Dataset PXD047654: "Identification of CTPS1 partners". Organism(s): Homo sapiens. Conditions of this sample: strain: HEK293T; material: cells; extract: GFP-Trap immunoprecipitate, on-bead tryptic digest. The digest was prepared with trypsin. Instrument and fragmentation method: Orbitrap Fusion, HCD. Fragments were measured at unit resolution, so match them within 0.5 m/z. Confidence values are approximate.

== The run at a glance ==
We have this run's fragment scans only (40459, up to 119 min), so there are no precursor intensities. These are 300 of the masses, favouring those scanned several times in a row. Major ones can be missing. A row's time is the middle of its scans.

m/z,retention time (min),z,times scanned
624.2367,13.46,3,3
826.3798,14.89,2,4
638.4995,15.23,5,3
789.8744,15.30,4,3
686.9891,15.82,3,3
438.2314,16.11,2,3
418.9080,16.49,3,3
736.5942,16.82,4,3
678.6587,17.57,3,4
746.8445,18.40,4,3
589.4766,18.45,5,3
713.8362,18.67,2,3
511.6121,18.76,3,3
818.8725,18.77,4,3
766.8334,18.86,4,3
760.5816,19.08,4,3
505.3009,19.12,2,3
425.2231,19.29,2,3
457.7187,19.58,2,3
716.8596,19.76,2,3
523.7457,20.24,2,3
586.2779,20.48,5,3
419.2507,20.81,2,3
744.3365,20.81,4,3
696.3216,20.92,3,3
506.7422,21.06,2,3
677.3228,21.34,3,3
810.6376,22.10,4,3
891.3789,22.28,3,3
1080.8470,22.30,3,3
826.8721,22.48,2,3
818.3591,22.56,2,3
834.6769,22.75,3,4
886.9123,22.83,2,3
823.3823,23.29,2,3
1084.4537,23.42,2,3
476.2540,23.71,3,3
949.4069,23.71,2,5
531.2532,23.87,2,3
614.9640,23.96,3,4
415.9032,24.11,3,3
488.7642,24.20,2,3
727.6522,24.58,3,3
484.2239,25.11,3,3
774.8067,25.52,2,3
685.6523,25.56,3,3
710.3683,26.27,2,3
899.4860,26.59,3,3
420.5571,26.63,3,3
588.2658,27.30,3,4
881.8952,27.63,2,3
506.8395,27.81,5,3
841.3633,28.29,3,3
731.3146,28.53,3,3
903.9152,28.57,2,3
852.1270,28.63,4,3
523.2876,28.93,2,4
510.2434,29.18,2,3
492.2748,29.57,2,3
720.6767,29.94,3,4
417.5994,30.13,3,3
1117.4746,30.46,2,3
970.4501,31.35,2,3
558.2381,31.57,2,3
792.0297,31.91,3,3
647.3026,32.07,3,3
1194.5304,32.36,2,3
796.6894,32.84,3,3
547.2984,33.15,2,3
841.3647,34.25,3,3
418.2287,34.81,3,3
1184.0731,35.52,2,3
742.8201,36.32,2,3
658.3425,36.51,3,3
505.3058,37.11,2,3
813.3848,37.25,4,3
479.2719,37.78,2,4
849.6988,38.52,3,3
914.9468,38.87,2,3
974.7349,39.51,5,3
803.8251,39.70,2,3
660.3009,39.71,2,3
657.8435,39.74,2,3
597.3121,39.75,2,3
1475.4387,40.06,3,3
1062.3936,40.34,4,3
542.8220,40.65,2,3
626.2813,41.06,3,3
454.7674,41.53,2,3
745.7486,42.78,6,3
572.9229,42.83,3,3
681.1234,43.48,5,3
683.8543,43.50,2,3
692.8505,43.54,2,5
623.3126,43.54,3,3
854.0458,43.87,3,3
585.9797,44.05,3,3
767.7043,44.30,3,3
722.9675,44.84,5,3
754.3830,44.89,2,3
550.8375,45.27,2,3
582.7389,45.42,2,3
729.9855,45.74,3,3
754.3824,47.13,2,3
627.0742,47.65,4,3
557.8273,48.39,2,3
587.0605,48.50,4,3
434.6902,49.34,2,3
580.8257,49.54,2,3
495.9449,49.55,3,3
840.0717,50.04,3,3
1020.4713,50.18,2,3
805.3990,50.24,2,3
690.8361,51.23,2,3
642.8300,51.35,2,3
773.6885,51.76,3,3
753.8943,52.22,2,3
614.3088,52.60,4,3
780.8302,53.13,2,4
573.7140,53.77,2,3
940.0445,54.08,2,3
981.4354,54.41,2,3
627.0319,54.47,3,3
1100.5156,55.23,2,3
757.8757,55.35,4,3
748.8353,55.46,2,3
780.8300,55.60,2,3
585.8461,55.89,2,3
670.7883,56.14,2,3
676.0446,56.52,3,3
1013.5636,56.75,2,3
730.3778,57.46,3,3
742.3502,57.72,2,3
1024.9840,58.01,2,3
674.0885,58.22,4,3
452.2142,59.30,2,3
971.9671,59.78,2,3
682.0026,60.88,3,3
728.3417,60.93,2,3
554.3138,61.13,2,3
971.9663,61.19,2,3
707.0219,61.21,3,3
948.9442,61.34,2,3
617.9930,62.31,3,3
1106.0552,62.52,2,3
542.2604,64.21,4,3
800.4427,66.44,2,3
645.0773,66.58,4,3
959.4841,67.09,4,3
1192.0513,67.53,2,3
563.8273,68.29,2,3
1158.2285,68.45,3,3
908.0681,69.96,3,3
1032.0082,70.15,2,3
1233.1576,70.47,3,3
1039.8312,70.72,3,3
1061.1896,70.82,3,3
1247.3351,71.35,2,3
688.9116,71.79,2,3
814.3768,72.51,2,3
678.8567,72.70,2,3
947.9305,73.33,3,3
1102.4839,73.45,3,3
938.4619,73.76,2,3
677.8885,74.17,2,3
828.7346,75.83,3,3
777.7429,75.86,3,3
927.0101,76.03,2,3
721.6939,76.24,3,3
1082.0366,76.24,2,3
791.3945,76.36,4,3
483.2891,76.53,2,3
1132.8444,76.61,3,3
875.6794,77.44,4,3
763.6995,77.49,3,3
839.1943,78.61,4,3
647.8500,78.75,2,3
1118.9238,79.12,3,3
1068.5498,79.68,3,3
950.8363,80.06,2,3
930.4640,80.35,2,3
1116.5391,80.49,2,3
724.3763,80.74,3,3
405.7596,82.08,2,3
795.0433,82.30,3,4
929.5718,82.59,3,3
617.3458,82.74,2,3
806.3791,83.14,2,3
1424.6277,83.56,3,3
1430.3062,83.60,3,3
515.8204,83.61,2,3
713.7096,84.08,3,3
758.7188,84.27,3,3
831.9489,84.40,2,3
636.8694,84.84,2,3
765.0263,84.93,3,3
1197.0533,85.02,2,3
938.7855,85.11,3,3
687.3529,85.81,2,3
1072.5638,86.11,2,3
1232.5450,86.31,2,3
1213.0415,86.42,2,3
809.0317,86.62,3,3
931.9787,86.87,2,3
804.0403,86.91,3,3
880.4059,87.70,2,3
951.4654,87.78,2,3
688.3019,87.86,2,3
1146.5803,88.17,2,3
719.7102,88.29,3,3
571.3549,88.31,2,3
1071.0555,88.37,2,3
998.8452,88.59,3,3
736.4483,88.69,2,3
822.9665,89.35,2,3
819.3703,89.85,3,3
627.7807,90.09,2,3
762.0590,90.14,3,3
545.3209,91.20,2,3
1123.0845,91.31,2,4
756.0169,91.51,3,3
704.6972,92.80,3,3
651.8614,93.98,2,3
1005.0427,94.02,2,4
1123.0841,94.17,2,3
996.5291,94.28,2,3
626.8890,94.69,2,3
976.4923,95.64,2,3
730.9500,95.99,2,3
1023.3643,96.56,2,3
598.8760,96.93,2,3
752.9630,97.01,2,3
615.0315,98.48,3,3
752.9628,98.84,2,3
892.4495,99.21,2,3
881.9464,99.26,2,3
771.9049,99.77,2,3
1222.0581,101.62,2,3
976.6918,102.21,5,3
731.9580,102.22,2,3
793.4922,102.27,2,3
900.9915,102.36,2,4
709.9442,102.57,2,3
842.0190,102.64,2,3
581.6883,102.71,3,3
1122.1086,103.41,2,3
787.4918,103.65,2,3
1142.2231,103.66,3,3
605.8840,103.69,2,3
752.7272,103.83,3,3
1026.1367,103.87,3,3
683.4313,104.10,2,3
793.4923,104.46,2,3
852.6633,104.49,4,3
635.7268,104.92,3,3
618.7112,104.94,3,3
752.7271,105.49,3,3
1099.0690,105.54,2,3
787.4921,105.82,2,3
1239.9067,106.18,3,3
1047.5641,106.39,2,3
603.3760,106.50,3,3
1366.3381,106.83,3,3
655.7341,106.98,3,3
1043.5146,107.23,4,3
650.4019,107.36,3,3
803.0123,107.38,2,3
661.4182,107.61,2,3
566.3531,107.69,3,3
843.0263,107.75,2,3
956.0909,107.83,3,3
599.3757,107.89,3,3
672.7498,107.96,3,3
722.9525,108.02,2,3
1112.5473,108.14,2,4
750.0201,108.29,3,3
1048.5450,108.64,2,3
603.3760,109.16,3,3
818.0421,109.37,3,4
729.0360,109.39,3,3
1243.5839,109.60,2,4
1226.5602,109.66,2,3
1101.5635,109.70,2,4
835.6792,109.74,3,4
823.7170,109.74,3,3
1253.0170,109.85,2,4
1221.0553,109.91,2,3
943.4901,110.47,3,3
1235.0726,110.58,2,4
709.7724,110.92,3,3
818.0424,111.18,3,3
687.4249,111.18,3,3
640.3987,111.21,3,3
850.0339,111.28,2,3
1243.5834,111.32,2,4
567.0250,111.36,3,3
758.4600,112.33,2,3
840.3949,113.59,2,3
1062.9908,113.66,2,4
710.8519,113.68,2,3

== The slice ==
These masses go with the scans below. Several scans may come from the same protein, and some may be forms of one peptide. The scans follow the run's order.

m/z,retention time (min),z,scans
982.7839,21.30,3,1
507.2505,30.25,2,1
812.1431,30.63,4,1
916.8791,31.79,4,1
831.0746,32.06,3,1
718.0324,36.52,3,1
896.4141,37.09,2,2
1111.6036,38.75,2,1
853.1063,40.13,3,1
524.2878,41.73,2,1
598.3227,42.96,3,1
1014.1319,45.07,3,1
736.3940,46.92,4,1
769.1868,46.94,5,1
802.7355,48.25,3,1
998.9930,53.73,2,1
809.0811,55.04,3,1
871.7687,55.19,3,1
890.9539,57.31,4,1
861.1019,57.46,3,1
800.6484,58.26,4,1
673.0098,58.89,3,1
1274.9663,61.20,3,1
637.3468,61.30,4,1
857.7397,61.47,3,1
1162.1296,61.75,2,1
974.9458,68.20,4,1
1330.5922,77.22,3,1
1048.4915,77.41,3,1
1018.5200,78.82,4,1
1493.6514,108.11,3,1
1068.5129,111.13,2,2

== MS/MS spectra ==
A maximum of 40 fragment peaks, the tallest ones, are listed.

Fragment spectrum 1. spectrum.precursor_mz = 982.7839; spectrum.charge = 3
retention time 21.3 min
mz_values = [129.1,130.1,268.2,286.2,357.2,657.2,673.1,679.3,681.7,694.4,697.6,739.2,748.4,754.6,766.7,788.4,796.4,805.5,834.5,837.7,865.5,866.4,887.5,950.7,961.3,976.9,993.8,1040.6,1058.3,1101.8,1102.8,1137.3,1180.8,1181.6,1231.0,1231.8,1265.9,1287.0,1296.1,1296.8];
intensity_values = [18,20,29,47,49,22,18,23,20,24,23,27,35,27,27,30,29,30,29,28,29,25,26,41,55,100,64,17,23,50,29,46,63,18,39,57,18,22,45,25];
First choice: (+42.01)-ATAAETSASEPEAESKAGPKADGEEDEVK - almost certain
Source protein: Spliceosome associated factor 3, U4/U6 recycling protein (SART3, Q15020)
Peak assignments:
ion	m/z
p-H2O+++	976.9
y19++	993.8
y23++	1180.8
b10	961.3
y21++	1101.8
b4	357.2
b3	286.2
y22++	1137.3
y25++	1296.1
y24++	1231.0
y6	748.4
y7	805.5
y7-NH3	788.4
b3-H2O	268.2
b17++	837.7
b14++	694.4
y20++ or b11	1058.3
b26++ or y25-H2O++	1287.0
y1-NH3	130.1
y13++	673.1
y1-H2O	129.1
b11-H2O	1040.6

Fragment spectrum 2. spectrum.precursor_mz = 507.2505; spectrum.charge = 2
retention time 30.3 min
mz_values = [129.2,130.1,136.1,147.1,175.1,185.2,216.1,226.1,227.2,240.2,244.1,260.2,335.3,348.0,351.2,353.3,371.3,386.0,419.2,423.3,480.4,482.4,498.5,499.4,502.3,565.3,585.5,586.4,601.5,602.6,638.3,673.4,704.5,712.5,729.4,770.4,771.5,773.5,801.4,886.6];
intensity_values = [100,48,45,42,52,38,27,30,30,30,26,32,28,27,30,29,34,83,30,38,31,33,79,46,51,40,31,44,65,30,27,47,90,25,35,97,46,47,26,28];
First choice: QDPSYYLK - almost certain
Source protein: RING-type E3 ubiquitin-protein ligase PPIL2 (PPIL2, Q13356)
Peak assignments:
ion	m/z
y1-H2O	129.2
y6	770.4
y6++	386.0
p-H2O++	498.5
y5	673.4
y6 M+1	771.5
Y immonium	136.1
y4	586.4
y1	147.1
y3	423.3
y2	260.2
b2-H2O	226.1
a2	216.1
b2	244.1

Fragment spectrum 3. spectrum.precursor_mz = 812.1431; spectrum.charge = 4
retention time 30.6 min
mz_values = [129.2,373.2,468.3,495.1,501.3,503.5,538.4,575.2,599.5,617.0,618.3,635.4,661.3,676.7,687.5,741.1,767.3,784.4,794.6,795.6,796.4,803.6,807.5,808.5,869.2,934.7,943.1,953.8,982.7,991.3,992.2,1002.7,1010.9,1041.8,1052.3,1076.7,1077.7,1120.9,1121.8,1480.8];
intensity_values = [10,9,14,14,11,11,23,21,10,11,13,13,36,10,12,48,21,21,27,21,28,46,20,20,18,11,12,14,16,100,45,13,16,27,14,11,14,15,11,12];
First choice: QHGVNVSVNASATPFQQPSGYGSHGYNTGRK - highly likely
Source protein: a variant or close relative of Ubiquitin-associated protein 2-like (UBAP2L, Q14157)
Peak assignments:
ion	m/z
y18++	991.3
y14++	741.1
y18+++	661.3
y19++	1041.8
y5	575.2
y16++	869.2
y21++	1120.9
b9++	468.3
b6	635.4
b6-NH3	618.3
y14	1480.8
y1-H2O	129.2

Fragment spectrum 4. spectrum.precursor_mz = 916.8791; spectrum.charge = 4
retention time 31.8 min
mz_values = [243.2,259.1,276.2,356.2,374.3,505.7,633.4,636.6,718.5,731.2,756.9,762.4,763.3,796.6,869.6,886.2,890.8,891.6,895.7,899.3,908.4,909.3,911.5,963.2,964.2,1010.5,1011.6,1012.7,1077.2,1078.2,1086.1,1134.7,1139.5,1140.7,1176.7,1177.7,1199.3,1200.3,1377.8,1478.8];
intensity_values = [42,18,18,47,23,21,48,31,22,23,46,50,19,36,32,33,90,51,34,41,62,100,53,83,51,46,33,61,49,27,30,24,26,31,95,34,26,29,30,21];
First choice: SGSS(+79.97)PKWTHDKYQGDGIVEDEEETM(+15.99)ENNEEK - about even; else S(+79.97)GSSPKWTHDKYQGDGIVEDEEETM(+15.99)ENNEEK - less likely; else SGS(+79.97)SPKWTHDKYQGDGIVEDEEETM(+15.99)ENNEEK - less likely; else SGSSPKWTHDKY(+79.97)QGDGIVEDEEETM(+15.99)ENNEEK - less likely
Localization is not certain.
Source protein: Bcl-2-associated transcription factor 1 (BCLAF1, Q9NYF8), if the peptide is right
Peak assignments (top candidate):
ion	m/z
y7	909.3
b17++	963.2
b18++	1012.7
b8	911.5
y6	762.4
b19++	1077.2
y5	633.4
y12++ or b20+++	756.9
y8	1010.5
y8 M+1	1011.6
b23+++	886.2
y23++	1377.8
b21++	1199.3
y9	1139.5
b20++	1134.7
b19+++	718.5
y8++	505.7
y6 M+1	763.3
y2	276.2

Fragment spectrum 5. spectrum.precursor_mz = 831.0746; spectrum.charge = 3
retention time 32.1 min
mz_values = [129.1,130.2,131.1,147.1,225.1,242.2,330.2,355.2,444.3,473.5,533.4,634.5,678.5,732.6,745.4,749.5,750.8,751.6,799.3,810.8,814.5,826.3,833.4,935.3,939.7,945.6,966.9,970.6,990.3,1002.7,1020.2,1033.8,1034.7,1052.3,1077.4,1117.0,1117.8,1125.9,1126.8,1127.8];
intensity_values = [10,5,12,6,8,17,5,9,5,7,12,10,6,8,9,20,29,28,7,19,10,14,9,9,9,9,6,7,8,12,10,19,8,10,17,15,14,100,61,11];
First choice: LQPSSTSESMDQLLNKNREGEK - highly likely
Source protein: Ataxin-2 (ATXN2, Q99700)
Peak assignments:
ion	m/z
y20++	1125.9
y18++	1033.8
y19++	1077.4
b2	242.2
y1-H2O	129.1
y16++	939.7
b2-NH3	225.1
y17++	990.3
y6	732.6
y1	147.1
y4-H2O	444.3

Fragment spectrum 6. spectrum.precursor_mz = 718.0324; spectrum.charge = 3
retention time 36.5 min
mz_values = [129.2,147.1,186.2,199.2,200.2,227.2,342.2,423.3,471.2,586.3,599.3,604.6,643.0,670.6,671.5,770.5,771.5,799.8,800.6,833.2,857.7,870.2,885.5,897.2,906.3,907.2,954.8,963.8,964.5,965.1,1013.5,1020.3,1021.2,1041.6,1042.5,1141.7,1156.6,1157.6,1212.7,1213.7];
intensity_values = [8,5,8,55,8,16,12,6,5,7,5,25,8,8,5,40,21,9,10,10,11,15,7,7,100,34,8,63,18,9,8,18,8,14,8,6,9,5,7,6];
Against scan 2, the neutral mass is about 1138.59 Da heavier. Recurring here: scan 2's y1, y3, y4 and y6.
First choice: IIDPDEEKAKQDPSYYLK - almost certain
Source protein: RING-type E3 ubiquitin-protein ligase PPIL2 (PPIL2, Q13356)
Peak assignments:
ion	m/z
y15++	906.3
y16++	963.8
a2	199.2
y6	770.5
y15+++	604.6
y6 M+1	771.5
y17++	1020.3
b2	227.2
b3	342.2
y14++	857.7
y13++	799.8
y16+++	643.0
y1-H2O	129.2
y8	1013.5
y4	586.3
y10	1212.7
y7	885.5
y15-H2O++	897.2
y10 M+1	1213.7
y9	1141.7
y3	423.3
y1	147.1

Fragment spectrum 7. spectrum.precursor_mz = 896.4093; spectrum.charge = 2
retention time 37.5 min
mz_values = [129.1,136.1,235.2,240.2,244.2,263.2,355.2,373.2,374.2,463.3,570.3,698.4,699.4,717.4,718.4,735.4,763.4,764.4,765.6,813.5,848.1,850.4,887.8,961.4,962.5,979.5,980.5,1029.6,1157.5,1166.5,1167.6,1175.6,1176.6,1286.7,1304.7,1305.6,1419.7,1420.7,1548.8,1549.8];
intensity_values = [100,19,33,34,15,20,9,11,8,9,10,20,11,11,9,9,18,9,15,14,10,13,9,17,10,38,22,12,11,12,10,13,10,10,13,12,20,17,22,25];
First choice: YVAEYHSEPVEDEKP - almost certain
Source protein: Probable ATP-dependent RNA helicase DDX6 (DDX6, P26196)
Peak assignments:
ion	m/z
b8	979.5
a2	235.2
b13 M+1	1549.8
b13	1548.8
b8 M+1	980.5
b2	263.2
y6-H2O	698.4
b12	1419.7
b6	763.4
b8-H2O	961.4
b12 M+1	1420.7
y13++	765.6
y2	244.2
y7	813.5
b7	850.4
b10	1175.6
b11	1304.7
y9	1029.6
b11 M+1	1305.6
y10	1166.5
y3	373.2
b10-H2O	1157.5
y10 M+1	1167.6
b8-H2O M+1	962.5
b10 M+1	1176.6
b11-H2O	1286.7
b4	463.3
a6	735.4
y3-H2O	355.2
b6 M+1	764.4
p-H2O++	887.8

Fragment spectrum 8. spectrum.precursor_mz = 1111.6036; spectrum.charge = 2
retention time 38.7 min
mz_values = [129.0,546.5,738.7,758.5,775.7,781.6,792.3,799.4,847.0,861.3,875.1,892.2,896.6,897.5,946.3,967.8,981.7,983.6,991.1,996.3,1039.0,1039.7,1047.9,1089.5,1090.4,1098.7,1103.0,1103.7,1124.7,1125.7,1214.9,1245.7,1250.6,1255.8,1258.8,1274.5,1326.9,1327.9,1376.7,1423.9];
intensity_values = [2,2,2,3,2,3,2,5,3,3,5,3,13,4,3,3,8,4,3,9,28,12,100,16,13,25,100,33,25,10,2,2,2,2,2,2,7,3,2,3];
First choice: LTPQGQRDLDRIAGQVAAANK - almost certain
Source protein: Small ribosomal subunit protein eS19 (RPS19, P39019)
Peak assignments:
ion	m/z
p-H2O++	1103.0
b20++	1039.0
y11	1098.7
b10	1124.7
b8	896.6
b10 M+1	1125.7
y13	1326.9
b16++	875.1
y15++	799.4
b8 M+1	897.5
y13 M+1	1327.9
b7	781.6
y17++	892.2
b18++	946.3
y14-H2O	1423.9
y8	758.5
b12-NH3	1376.7

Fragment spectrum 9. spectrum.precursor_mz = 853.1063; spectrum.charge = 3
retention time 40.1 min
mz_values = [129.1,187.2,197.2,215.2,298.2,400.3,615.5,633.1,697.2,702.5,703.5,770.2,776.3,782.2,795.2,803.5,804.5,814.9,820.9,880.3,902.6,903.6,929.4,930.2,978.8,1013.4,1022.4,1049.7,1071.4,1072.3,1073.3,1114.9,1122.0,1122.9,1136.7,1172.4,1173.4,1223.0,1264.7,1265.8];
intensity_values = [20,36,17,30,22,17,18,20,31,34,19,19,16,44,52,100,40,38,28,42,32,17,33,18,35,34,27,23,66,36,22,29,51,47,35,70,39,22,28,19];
First choice: LTTTGQVTS(+79.97)PVKGASFVTSTNPRK - highly likely; else LTTTGQVT(+79.97)SPVKGASFVTSTNPRK - less likely
Localization is not certain.
Source protein: DNA ligase 3 (LIG3, P49916)
Peak assignments (top candidate):
ion	m/z
y7	803.5
y22++	1172.4
y20++	1071.4
y15++	795.2
y21++	1122.0
y7 M+1	804.5
a2	187.2
y10	1136.7
y18++	978.8
y6	702.5
y17++	929.4
y8	902.6
y13++	697.2
b2	215.2
p-H3PO4+++	820.9
y12	1264.7
y20-H3PO4++ or b20++	1022.4
y9	1049.7
b3-H2O	298.2
y23++	1223.0
y1-H2O	129.1
y12++	633.1
y12 M+1	1265.8
y6 M+1	703.5
y5	615.5
y8 M+1	903.6
b2-H2O	197.2
y3	400.3

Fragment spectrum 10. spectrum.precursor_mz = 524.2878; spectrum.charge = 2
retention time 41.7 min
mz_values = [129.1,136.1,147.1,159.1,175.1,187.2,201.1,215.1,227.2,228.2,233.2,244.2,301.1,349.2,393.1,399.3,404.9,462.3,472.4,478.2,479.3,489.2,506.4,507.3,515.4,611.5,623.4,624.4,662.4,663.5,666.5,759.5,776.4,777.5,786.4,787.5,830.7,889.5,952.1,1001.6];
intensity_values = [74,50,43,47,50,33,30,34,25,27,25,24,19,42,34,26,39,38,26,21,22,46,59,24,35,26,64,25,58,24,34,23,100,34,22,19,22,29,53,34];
First choice: ASINSLLSDK - almost certain
Source protein: Copper-transporting ATPase 1 (ATP7A, Q04656)
Peak assignments:
ion	m/z
y7	776.4
y1-H2O	129.1
y6	662.4
b2	159.1
y1	147.1
y3	349.2
y4	462.3
p-H2O++	515.4
y7 M+1	777.5
y8	889.5
a3 or y2-H2O	244.2
y6 M+1	663.5
y7-NH3	759.5
b8	786.4

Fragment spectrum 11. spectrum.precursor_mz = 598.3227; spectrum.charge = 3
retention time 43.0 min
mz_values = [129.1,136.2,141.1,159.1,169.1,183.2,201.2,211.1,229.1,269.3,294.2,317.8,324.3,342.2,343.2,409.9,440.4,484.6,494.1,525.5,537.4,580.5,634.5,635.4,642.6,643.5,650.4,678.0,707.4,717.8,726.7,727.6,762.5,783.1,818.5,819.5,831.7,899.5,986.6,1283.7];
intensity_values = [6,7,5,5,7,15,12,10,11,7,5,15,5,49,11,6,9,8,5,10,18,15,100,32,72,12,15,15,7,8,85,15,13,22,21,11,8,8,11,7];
First choice: MPLPAPSLSHQPPPAPR - almost certain
Source protein: YLP motif-containing protein 1 (YLPM1, P49750)
Peak assignments:
ion	m/z
y6	634.5
y14++	726.7
y12++	642.6
b3	342.2
y6 M+1	635.4
y15++	783.1
y5	537.4
y6++	317.8
b11++	580.5
y13++	678.0
y7	762.5
a2	201.2
y3	343.2
b2	229.1
y9	986.6
b2-H2O	211.1
y4	440.4
y16++	831.7
y8	899.5
y5++	269.3
y12	1283.7
b3-H2O	324.3
y9++	494.1

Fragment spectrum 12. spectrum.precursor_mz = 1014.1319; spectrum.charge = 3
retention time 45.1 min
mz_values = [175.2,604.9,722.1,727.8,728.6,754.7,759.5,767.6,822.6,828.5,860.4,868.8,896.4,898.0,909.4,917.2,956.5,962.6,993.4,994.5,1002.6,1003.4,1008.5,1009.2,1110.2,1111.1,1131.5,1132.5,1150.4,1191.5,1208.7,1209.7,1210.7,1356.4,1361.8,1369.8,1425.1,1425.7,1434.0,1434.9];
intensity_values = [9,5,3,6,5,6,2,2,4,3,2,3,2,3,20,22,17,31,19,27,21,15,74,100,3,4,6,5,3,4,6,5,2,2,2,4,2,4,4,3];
First choice: SLDNEWDRDYGRPLDEQESQFRER - highly likely
Source protein: YLP motif-containing protein 1 (YLPM1, P49750)
Peak assignments:
ion	m/z
p-H2O+++	1008.5
b15++	917.2
y21+++	909.4
b23+++	956.5
y1	175.2
y17+++	727.8
y9	1208.7
b12++	754.7
b9	1131.5
y9++	604.9
y9 M+1	1209.7
y6	822.6
y9-NH3	1191.5
b23++	1434.0
b18++	1110.2
b7	860.4
y12++	767.6

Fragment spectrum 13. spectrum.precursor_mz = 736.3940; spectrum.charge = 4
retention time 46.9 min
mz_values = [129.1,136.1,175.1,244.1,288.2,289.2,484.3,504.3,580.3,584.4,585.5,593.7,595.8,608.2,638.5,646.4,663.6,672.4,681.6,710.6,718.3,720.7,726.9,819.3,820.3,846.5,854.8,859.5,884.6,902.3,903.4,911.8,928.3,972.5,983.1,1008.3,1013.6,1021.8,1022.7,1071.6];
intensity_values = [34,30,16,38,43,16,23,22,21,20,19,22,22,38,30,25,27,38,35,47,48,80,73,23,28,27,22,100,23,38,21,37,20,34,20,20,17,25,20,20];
First choice: KGQLNADEISLRPAQSFLM(+15.99)NKNQVPK - highly likely
Source protein: Eukaryotic translation initiation factor 4 gamma 2 (EIF4G2, P78344)
Peak assignments:
ion	m/z
y2	244.1
y1-H2O	129.1
b12++	663.6
b16++	854.8
a6	584.4
b17++	928.3

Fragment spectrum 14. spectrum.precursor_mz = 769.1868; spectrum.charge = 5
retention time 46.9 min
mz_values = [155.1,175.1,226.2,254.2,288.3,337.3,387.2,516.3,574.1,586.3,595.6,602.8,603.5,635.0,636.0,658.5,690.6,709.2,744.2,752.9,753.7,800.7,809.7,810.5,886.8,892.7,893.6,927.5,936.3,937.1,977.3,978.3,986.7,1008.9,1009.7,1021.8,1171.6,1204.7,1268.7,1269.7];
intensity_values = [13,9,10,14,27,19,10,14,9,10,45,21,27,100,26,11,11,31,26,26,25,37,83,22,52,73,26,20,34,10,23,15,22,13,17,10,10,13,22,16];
First choice: NSPVTKTPPRDLPTIPGVTSPSSDEPPM(+15.99)EASQSHLR - highly likely
Source protein: Eukaryotic translation initiation factor 4E-binding protein 1 (EIF4EBP1, Q13541)
Peak assignments:
ion	m/z
y11++	635.0
b15++	809.7
y16++	892.7
b17++	886.8
y14++ or b15-H2O++	800.7
b18++	936.3
y2	288.3
b14++	752.9
y11	1268.7
b19++ or y18++	986.7
y8	927.5
y11 M+1	1269.7
y10	1171.6
y10++	586.3
y1	175.1

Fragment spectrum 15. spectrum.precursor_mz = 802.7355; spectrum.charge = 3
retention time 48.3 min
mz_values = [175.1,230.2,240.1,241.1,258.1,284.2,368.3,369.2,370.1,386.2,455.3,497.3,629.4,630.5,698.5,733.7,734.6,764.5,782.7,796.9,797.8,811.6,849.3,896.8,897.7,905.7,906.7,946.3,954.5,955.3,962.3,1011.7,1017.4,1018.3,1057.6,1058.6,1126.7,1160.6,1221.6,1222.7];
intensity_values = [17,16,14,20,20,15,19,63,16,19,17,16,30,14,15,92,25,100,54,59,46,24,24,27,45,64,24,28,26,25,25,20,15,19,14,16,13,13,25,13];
First choice: QEQINTEPLEDTVLS(+79.97)PTKKR - almost certain
Source protein: DNA-directed RNA polymerase I subunit RPA34 (POLR1G, O15446)
Peak assignments:
ion	m/z
y13-H3PO4++ or y12++	733.7
y16-H3PO4++	905.7
b3-NH3	369.2
y13++	782.7
y15++	897.7
y5	629.4
y16++	954.5
y17-H3PO4++	962.3
y7-H3PO4	811.6
b2	258.1
b2-NH3	241.1
b3	386.2
b3-H2O	368.3
y7++	455.3
y1	175.1
b3-NH3 M+1	370.1
a2	230.2
y6-H3PO4	698.5
b2-H2O	240.1
y5 M+1	630.5
y10-H3PO4	1126.7

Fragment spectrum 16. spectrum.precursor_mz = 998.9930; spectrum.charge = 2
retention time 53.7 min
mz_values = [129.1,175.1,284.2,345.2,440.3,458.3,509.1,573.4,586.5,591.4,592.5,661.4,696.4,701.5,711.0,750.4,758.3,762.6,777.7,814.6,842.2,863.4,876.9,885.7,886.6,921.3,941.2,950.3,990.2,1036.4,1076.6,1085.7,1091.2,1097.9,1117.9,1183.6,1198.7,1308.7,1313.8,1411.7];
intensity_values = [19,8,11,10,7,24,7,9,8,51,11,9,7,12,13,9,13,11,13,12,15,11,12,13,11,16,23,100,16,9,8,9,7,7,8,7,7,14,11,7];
First choice: SEKLKDLFDYS(+79.97)PPLHK - almost certain
Source protein: Bcl-2-associated transcription factor 1 (BCLAF1, Q9NYF8)
Peak assignments:
ion	m/z
p-H3PO4++	950.3
y5	591.4
b4	458.3
y1-H2O	129.1
y7	921.3
p-H2O++	990.2
y14-H3PO4++	842.2
b11-H3PO4	1308.7
y6	758.3
b7	814.6
b6	701.5
y11-H3PO4	1313.8
y2	284.2
b3	345.2
y5-H2O	573.4
y9-H3PO4	1085.7
y8	1036.4
b9	1076.6
b5	586.5
b4-H2O	440.3
y11	1411.7
y10-H3PO4	1198.7
y9	1183.6

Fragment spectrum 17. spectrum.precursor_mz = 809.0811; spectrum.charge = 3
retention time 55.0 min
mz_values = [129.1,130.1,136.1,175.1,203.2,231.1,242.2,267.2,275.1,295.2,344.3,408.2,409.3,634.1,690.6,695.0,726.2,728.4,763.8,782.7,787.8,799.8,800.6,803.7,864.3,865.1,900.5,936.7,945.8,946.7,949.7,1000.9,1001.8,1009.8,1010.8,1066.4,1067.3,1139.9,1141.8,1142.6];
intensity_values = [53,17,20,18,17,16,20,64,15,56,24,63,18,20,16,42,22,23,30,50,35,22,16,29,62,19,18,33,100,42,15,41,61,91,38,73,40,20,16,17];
First choice: M(+15.99)FLQYYLNEQGDRVYTLKK - highly likely
Source protein: H/ACA ribonucleoprotein complex subunit 3 (NOP10, Q9NPE3)
Peak assignments:
ion	m/z
y15++	945.8
y16++	1009.8
y17++	1066.4
a2	267.2
b3	408.2
y14++	864.3
b2	295.2
y1-H2O	129.1
y13++	782.7
y12++	726.2
y18++	1139.9
Y immonium	136.1
b3 M+1	409.3
y2	275.1

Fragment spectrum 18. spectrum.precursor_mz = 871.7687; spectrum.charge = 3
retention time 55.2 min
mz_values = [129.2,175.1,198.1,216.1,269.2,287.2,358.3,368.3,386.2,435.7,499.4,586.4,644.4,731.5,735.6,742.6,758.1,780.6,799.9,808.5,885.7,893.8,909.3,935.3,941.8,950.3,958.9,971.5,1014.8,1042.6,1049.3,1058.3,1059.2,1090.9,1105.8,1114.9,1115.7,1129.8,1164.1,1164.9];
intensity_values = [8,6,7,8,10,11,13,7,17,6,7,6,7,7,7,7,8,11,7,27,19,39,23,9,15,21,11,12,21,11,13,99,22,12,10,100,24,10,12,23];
First choice: AGSAVISEEGRSPGSGEATPEAWVIR - almost certain
Source protein: Diacylglycerol kinase theta (DGKQ, P52824)
Peak assignments:
ion	m/z
y21++	1114.9
y20++	1058.3
y18++	950.3
y19++	1014.8
y17++	885.7
b5	386.2
a5 or b8++	358.3
y20-H2O++	1049.3
y8	971.5
b4	287.2
y9	1042.6
y21-H2O++ or b23-NH3++	1105.8
b4-H2O	269.2
b2	129.2
b3	216.1
b5-H2O	368.3
b6	499.4
y14++	735.6
b3-H2O	198.1
y5	644.4
y7++	435.7
b7	586.4
y1	175.1

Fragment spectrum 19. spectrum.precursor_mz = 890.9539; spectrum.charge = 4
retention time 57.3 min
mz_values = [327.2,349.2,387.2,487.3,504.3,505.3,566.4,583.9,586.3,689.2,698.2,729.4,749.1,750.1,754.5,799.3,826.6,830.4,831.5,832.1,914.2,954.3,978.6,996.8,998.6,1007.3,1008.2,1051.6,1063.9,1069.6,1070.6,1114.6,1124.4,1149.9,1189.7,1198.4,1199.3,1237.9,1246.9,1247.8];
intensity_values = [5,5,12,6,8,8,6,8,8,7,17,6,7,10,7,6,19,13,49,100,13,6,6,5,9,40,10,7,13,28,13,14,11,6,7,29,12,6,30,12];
First choice: TPSAFPQTPAAPPATLGEGSADTEDRKLPAPGADVK - highly likely
Source protein: Histone-lysine N-methyltransferase EHMT1 (EHMT1, Q9H9B1)
Peak assignments:
ion	m/z
y25+++	831.5
y20++	1007.3
y25++	1246.9
y24++	1198.4
b11	1069.6
b8	830.4
b11 M+1	1070.6
y18++	914.2
y21++	1063.9
b10	998.6
y6	586.3
b12++	583.9
b5	504.3
y14++	749.1
b11-H2O	1051.6
y8	754.5
b7	729.4
y24+++	799.3
b5-NH3	487.3
y25-H2O++	1237.9
y23++	1149.9

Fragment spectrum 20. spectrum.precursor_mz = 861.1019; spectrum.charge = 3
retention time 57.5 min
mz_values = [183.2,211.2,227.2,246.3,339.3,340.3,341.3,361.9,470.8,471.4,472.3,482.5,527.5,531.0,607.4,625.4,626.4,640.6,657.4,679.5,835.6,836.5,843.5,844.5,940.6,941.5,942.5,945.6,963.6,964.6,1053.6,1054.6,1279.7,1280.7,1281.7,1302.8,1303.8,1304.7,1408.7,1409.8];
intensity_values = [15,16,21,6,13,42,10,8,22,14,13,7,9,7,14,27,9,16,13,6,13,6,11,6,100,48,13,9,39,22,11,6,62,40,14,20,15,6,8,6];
First choice: GHTVTEPIQPLEPELPGEGQPEAR - almost certain
Source protein: DNA-directed RNA polymerase I subunit RPA34 (POLR1G, O15446)
Peak assignments:
ion	m/z
y9	940.6
y12	1279.7
y9 M+1	941.5
y12 M+1	1280.7
b9	963.6
b6	625.4
b9 M+1	964.6
y9++	470.8
b12	1302.8
y12++	640.6
b12 M+1	1303.8
b6-H2O	607.4
b8	835.6
y4	472.3
y6	657.4
y8	843.5
y10	1053.6
y10++	527.5
b9-H2O	945.6
b6 M+1	626.4
y13	1408.7
b7++	361.9
b9++	482.5
b10++	531.0
b8 M+1	836.5
y10 M+1	1054.6
y2	246.3
y13 M+1	1409.8
y8 M+1	844.5

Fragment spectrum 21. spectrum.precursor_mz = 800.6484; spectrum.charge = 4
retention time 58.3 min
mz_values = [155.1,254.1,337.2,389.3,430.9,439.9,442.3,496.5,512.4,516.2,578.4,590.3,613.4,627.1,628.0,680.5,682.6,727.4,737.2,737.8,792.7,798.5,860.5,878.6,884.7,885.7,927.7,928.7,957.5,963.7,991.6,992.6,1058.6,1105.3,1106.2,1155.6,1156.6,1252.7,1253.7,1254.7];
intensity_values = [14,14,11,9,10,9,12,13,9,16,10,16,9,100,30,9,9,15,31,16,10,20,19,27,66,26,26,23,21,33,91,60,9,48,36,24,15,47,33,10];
First choice: TPPRDLPTIPGVTSPSSDEPPMEASQSHLR - highly likely
Source protein: Eukaryotic translation initiation factor 4E-binding protein 1 (EIF4EBP1, Q13541)
Peak assignments:
ion	m/z
y11++	627.1
b9	991.6
y16++	884.7
b9 M+1	992.6
y21++	1105.3
y11	1252.7
a9	963.7
y11 M+1	1253.7
y21+++	737.2
b8	878.6
y8 or y17++	927.7
y10	1155.6
y7	798.5
b8-H2O	860.5
y16+++	590.3
y10 M+1	1156.6
y6	727.4
b9++	496.5
y10++	578.4
y14++	792.7
b8++	439.9
b6	680.5
y4	512.4
y9	1058.6
b7++	389.3

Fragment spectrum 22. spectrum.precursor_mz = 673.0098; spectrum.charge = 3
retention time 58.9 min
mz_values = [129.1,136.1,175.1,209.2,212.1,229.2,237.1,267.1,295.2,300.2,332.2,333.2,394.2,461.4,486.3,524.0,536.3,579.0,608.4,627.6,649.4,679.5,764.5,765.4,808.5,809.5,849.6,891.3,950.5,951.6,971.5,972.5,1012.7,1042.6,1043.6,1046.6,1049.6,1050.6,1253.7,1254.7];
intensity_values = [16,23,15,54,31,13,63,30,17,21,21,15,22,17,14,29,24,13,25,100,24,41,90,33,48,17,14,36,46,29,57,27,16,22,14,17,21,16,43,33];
First choice: HVLDALDPNAYEAFKASR - almost certain
Source protein: DNA ligase 3 (LIG3, P49916)
Peak assignments:
ion	m/z
y11++	627.6
b7	764.5
b2	237.1
y8	971.5
a2	209.2
y7	808.5
y11	1253.7
y6	679.5
y16++	891.3
y11 M+1	1254.7
b7 M+1	765.4
b10++	524.0
y8 M+1	972.5
y5	608.4
b5	536.3
b6	649.4
Y immonium	136.1
y9	1042.6
b3-H2O	332.2
y7 M+1	809.5
b10	1046.6
y4	461.4
y3	333.2
y1	175.1
y8++	486.3
y9 M+1	1043.6
y10++	579.0

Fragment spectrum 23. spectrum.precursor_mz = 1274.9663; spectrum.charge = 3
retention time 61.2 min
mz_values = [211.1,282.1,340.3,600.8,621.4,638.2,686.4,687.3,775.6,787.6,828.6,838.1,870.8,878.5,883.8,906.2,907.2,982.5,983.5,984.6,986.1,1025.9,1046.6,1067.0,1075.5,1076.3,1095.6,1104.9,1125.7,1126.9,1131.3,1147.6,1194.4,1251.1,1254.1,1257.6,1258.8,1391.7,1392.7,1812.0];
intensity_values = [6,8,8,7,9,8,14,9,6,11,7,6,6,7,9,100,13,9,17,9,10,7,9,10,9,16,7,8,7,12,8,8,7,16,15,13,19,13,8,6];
First choice: TNM(+15.99)SSVKNPESTVPIAPELPPSTSTEQPVTPEPTSR at M+1 - highly likely
Source protein: Mediator of DNA damage checkpoint protein 1 (MDC1, Q14676)
Peak assignments:
ion	m/z
y17++	906.2
y9	983.5
y6	686.4
b13	1391.7
y7	787.6
y20-H2O++ or y20-NH3++	1067.0
y20++	1075.5
y9 M+1	984.6
b13 M+1	1392.7
b22++	1147.6
b8	878.5

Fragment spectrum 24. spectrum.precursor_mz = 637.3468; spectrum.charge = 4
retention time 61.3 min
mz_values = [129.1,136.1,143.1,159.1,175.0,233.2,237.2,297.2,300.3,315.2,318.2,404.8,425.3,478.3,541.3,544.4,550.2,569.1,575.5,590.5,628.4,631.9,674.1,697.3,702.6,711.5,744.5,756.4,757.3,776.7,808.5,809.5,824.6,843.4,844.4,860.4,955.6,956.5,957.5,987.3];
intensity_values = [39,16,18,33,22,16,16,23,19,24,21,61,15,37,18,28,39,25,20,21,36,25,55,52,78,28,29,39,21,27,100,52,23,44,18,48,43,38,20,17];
First choice: AAATQPAKSPGAQLWLFPSAAGLHR - highly likely
Source protein: E3 ISG15--protein ligase HERC5 (HERC5, Q9UII4)
Peak assignments:
ion	m/z
y8	808.5
y8 M+1	809.5
y9	955.6
y9++	478.3
W immonium	159.1
y7	711.5
b4	315.2
b4-H2O	297.2
y1	175.0
b13++	590.5
b2	143.1
y3	425.3

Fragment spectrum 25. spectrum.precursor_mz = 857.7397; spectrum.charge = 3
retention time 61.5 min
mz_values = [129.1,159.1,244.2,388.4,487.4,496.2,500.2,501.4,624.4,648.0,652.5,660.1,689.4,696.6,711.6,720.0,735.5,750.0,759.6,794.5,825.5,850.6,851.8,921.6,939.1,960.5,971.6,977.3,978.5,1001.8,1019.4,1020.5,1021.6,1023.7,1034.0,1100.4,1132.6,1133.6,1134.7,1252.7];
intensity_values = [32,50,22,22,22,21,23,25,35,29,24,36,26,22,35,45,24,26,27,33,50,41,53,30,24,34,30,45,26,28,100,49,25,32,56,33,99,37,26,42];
First choice: RGTGQSDDSDIWDDTALIKAYDK at M+1 - highly likely
Source protein: Survival motor neuron protein (SMN1, Q16637)
Peak assignments:
ion	m/z
b10	1019.4
b11	1132.6
p-H2O+++	851.8
b15++	825.5
W immonium	159.1
b10 M+1	1020.5
y12++	720.0
y11	1252.7
y7	850.6
b11 M+1	1133.6
b12++	660.1
y5	624.4
y19++	1100.4
a1 or y1-H2O	129.1
y8	921.6
b10-H2O++	501.4
b5	500.2
y2-H2O	244.2
y4	496.2

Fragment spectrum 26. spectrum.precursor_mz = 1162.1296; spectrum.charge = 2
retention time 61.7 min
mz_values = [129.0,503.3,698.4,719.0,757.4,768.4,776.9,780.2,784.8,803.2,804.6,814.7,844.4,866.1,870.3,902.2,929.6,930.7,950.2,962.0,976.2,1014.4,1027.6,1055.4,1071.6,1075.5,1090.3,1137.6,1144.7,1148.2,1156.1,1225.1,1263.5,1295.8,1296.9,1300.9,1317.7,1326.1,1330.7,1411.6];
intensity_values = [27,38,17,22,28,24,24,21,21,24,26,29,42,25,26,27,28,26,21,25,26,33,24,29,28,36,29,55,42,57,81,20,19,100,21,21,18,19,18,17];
First choice: SSVKTPESIVPIAPELQPSTSR - highly likely
Source protein: Mediator of DNA damage checkpoint protein 1 (MDC1, Q14676)
Peak assignments:
ion	m/z
y12	1295.8
b5	503.3
y20++ or b21++	1075.5
y9	1014.4
b9	929.6
y17-H2O++	902.2
y18++	962.0
y12 M+1	1296.9

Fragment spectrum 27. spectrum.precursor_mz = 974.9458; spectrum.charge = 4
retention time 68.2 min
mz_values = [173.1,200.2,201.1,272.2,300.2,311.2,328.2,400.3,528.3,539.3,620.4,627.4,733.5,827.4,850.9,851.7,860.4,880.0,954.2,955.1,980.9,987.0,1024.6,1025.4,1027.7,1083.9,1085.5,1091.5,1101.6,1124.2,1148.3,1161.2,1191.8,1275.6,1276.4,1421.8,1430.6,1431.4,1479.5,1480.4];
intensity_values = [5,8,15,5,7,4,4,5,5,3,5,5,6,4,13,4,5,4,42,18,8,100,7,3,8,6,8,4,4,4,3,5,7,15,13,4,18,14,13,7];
First choice: AEAQQVEALPGPSLDQWHRS(+79.97)AGEEEDGPVLTDEQK - about even; else AEAQQVEALPGPS(+79.97)LDQWHRSAGEEEDGPVLTDEQK - less likely
Localization is not certain.
Source protein: ADP-ribosylation factor-like protein 6-interacting protein 4 (ARL6IP4, Q66PJ3), if the peptide is right
Peak assignments (top candidate):
ion	m/z
y25+++	954.2
y25++	1430.6
b2	201.1
y26++	1479.5
y26-H2O+++ or y26-NH3+++	980.9
b12	1191.8
y6	733.5
b5	528.3
b6	627.4
b4	400.3
y5	620.4
b3	272.2
a2	173.1
b8	827.4
y10	1101.6
y25-H2O++	1421.8

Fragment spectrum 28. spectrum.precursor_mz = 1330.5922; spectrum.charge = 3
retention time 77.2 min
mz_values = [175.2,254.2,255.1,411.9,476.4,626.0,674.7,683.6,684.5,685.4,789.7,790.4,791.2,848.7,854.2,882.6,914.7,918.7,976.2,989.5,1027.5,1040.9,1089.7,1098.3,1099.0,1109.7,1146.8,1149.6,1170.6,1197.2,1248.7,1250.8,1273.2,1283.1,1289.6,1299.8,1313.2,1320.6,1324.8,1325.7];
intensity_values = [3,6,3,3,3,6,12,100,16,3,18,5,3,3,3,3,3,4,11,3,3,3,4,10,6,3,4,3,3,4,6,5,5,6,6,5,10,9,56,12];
First choice: RPWRPEEAVEDPDEEDEDNTSEAENGFSLEEVLR at M+1 - highly likely
Source protein: CCAAT/enhancer-binding protein zeta (CEBPZ, Q03701)
Peak assignments:
ion	m/z
b11++	683.6
b13++	789.7
b16++	976.2
b18++	1098.3
b2	254.2
b10++	626.0
y14++	790.4
b10	1250.8
b15++	918.7
b6++	411.9
y1	175.2
b7++	476.4

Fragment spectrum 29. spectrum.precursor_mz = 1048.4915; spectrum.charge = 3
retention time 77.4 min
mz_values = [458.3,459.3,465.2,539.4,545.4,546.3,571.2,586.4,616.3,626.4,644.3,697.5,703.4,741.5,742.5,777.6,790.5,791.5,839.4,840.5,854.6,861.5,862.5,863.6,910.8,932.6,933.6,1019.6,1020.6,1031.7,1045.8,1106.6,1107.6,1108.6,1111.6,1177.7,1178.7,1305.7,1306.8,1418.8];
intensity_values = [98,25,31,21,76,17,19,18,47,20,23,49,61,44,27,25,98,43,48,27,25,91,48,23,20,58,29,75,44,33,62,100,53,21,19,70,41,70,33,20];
First choice: TSPVTASDPAGPS(+79.97)YAAATLQASSAASSASPVSR - about even; else TS(+79.97)PVTASDPAGPSYAAATLQASSAASSASPVSR - less likely
Localization is not certain.
Source protein: DNA repair protein XRCC1 (XRCC1, P18887), if the peptide is right
Peak assignments (top candidate):
ion	m/z
y12	1106.6
y8	790.5
y4	458.3
y9	861.5
y5	545.4
y11	1019.6
y13	1177.7
y14	1305.7
y7	703.4
y10	932.6
y12 M+1	1107.6
y9 M+1	862.5
y6	616.3
y11 M+1	1020.6
y8 M+1	791.5
y13 M+1	1178.7
y14 M+1	1306.8
y22-H3PO4++ or y21++	1031.7
y10 M+1	933.6
y4 M+1	459.3
b18-H2O++	854.6
b16++	777.6
b7	644.3
b6-H2O	539.4
b7-H2O	626.4
y15	1418.8
y5 M+1	546.3

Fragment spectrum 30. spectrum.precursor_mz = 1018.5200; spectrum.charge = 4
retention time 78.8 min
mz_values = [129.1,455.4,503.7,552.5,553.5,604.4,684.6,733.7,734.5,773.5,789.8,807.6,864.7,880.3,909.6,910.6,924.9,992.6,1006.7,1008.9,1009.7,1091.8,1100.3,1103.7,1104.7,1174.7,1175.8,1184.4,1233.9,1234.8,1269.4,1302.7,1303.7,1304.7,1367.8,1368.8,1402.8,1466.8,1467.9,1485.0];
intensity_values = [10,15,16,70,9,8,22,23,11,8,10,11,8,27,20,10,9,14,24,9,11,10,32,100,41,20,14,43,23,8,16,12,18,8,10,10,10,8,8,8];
First choice: RQAFTPSSTMMEVFLQEKSPAVATSTAAPPPPSSPLPSK - highly likely
Source protein: Ubiquitin-associated protein 2-like (UBAP2L, Q14157)
Peak assignments:
ion	m/z
y11	1103.7
y11++	552.5
b21++	1184.4
y11 M+1	1104.7
b19++	1100.3
b24+++ or y19-NH3++	880.3
y10	1006.7
b22++	1233.9
b12++	684.6
y9	909.6
y12	1174.7
b23++	1269.4
y9++	455.4
b17++	992.6
y12 M+1	1175.8
b14++	807.6
a1 or y1-H2O	129.1
b12 M+1	1368.8
b12	1367.8
b21+++	789.8
y9 M+1	910.6
b13	1466.8
b5	604.4
b13 M+1	1467.9
b28++	1485.0

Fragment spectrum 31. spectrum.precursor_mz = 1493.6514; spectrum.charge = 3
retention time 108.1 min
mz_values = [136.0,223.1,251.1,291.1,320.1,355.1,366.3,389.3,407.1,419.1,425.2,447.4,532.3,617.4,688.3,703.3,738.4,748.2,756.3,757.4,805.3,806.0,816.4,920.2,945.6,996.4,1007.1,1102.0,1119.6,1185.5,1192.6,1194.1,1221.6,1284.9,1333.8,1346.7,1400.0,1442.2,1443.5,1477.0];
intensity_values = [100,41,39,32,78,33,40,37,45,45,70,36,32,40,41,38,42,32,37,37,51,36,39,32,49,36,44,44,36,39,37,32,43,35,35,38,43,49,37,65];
First choice: SSYSYDAPSDFINFSSLDDEGDTQNIDSWFEEKANLENK at M+1 - highly likely
Source protein: Targeting protein for Xklp2 (TPX2, Q9ULW0)
Peak assignments:
ion	m/z
Y immonium	136.0
b4	425.2
y8	945.6
b4-H2O	407.1
y10	1221.6
y6	688.3
y5	617.4
y7	816.4
b6	703.3
b7-H2O	756.3
y19++	1119.6

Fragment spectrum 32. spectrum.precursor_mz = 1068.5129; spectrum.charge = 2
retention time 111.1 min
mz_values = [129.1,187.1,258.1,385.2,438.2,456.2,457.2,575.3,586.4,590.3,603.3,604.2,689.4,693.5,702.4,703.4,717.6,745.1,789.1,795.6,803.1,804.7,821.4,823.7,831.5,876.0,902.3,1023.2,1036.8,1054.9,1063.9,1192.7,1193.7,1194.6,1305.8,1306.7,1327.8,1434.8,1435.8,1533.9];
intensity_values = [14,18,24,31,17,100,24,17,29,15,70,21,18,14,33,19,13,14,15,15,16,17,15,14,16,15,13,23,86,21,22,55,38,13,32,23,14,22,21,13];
First choice: (-17.03)-QSGEAFVELGSEDDVKMALK - highly likely
Source protein: Heterogeneous nuclear ribonucleoprotein F (HNRNPF, P52597)
Peak assignments:
ion	m/z
b5	456.2
b6	603.3
y11	1192.7
y11 M+1	1193.7
b7	702.4
y12	1305.8
b4	385.2
b6-NH3	586.4
b5 M+1	457.2
y12 M+1	1306.7
y13	1434.8
y13 M+1	1435.8
b6 M+1	604.2
b7 M+1	703.4
y6	689.4
y7	804.7
b5-H2O	438.2
a6	575.3
b8	831.5
y1-H2O	129.1
y14	1533.9

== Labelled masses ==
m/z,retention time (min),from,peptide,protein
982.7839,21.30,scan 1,(+42.01)-ATAAETSASEPEAESKAGPKADGEEDEVK,SART3
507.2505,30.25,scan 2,QDPSYYLK,PPIL2
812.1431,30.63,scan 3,QHGVNVSVNASATPFQQPSGYGSHGYNTGRK,a variant or close relative of UBAP2L
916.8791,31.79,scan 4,SGSS(+79.97)PKWTHDKYQGDGIVEDEEETM(+15.99)ENNEEK (uncertain),"BCLAF1, if the peptide is right"
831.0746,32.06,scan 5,LQPSSTSESMDQLLNKNREGEK,ATXN2
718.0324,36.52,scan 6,IIDPDEEKAKQDPSYYLK,PPIL2
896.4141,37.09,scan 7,YVAEYHSEPVEDEKP,DDX6
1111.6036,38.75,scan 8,LTPQGQRDLDRIAGQVAAANK,RPS19
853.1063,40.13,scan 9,LTTTGQVTS(+79.97)PVKGASFVTSTNPRK (site uncertain),LIG3
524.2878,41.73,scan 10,ASINSLLSDK,ATP7A
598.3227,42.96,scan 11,MPLPAPSLSHQPPPAPR,YLPM1
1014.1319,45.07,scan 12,SLDNEWDRDYGRPLDEQESQFRER,YLPM1
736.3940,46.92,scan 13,KGQLNADEISLRPAQSFLM(+15.99)NKNQVPK,EIF4G2
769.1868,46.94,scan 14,NSPVTKTPPRDLPTIPGVTSPSSDEPPM(+15.99)EASQSHLR,EIF4EBP1
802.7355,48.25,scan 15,QEQINTEPLEDTVLS(+79.97)PTKKR,POLR1G
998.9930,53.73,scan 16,SEKLKDLFDYS(+79.97)PPLHK,BCLAF1
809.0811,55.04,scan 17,M(+15.99)FLQYYLNEQGDRVYTLKK,NOP10
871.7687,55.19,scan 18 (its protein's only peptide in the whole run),AGSAVISEEGRSPGSGEATPEAWVIR,DGKQ (rests on one peptide)
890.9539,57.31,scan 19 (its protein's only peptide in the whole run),TPSAFPQTPAAPPATLGEGSADTEDRKLPAPGADVK,EHMT1 (rests on one peptide)
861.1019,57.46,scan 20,GHTVTEPIQPLEPELPGEGQPEAR,POLR1G
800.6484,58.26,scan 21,TPPRDLPTIPGVTSPSSDEPPMEASQSHLR,EIF4EBP1
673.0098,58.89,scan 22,HVLDALDPNAYEAFKASR,LIG3
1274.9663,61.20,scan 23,TNM(+15.99)SSVKNPESTVPIAPELPPSTSTEQPVTPEPTSR at M+1,MDC1
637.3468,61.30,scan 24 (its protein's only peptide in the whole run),AAATQPAKSPGAQLWLFPSAAGLHR,HERC5 (rests on one peptide)
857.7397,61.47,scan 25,RGTGQSDDSDIWDDTALIKAYDK at M+1,SMN1
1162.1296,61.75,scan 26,SSVKTPESIVPIAPELQPSTSR,MDC1
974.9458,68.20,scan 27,AEAQQVEALPGPSLDQWHRS(+79.97)AGEEEDGPVLTDEQK (only a guess),"ARL6IP4, if the peptide is right"
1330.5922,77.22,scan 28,RPWRPEEAVEDPDEEDEDNTSEAENGFSLEEVLR at M+1,CEBPZ
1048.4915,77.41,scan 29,TSPVTASDPAGPS(+79.97)YAAATLQASSAASSASPVSR (only a guess),"XRCC1, if the peptide is right"
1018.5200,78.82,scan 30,RQAFTPSSTMMEVFLQEKSPAVATSTAAPPPPSSPLPSK,UBAP2L
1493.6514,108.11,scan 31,SSYSYDAPSDFINFSSLDDEGDTQNIDSWFEEKANLENK at M+1,TPX2
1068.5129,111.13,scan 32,(-17.03)-QSGEAFVELGSEDDVKMALK,HNRNPF

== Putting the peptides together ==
- Scans 2 and 6: 2 peptides of RING-type E3 ubiquitin-protein ligase PPIL2 (PPIL2, Q13356). These scans cover residues 181-198 of its 520 residues.
- Scans 3 and 30: 2 peptides of Ubiquitin-associated protein 2-like (UBAP2L, Q14157) or of its close relatives.
- Scans 9 and 22: 2 peptides of DNA ligase 3 (LIG3, P49916). These scans cover residues 202-225 and 428-445 of its 1009 residues.
- Scans 11 and 12: 2 peptides of YLP motif-containing protein 1 (YLPM1, P49750). These scans cover residues 1303-1326 and 1793-1809 of its 2146 residues.
- Scans 14 and 21: 2 peptides of Eukaryotic translation initiation factor 4E-binding protein 1 (EIF4EBP1, Q13541). These scans cover residues 64-99 of its 118 residues.
- Scans 15 and 20: 2 peptides of DNA-directed RNA polymerase I subunit RPA34 (POLR1G, O15446). These scans cover residues 271-290 and 431-454 of its 510 residues.
- Scans 23 and 26: 2 peptides of Mediator of DNA damage checkpoint protein 1 (MDC1, Q14676). These scans cover residues 1355-1390 and 1563-1584 of its 2089 residues.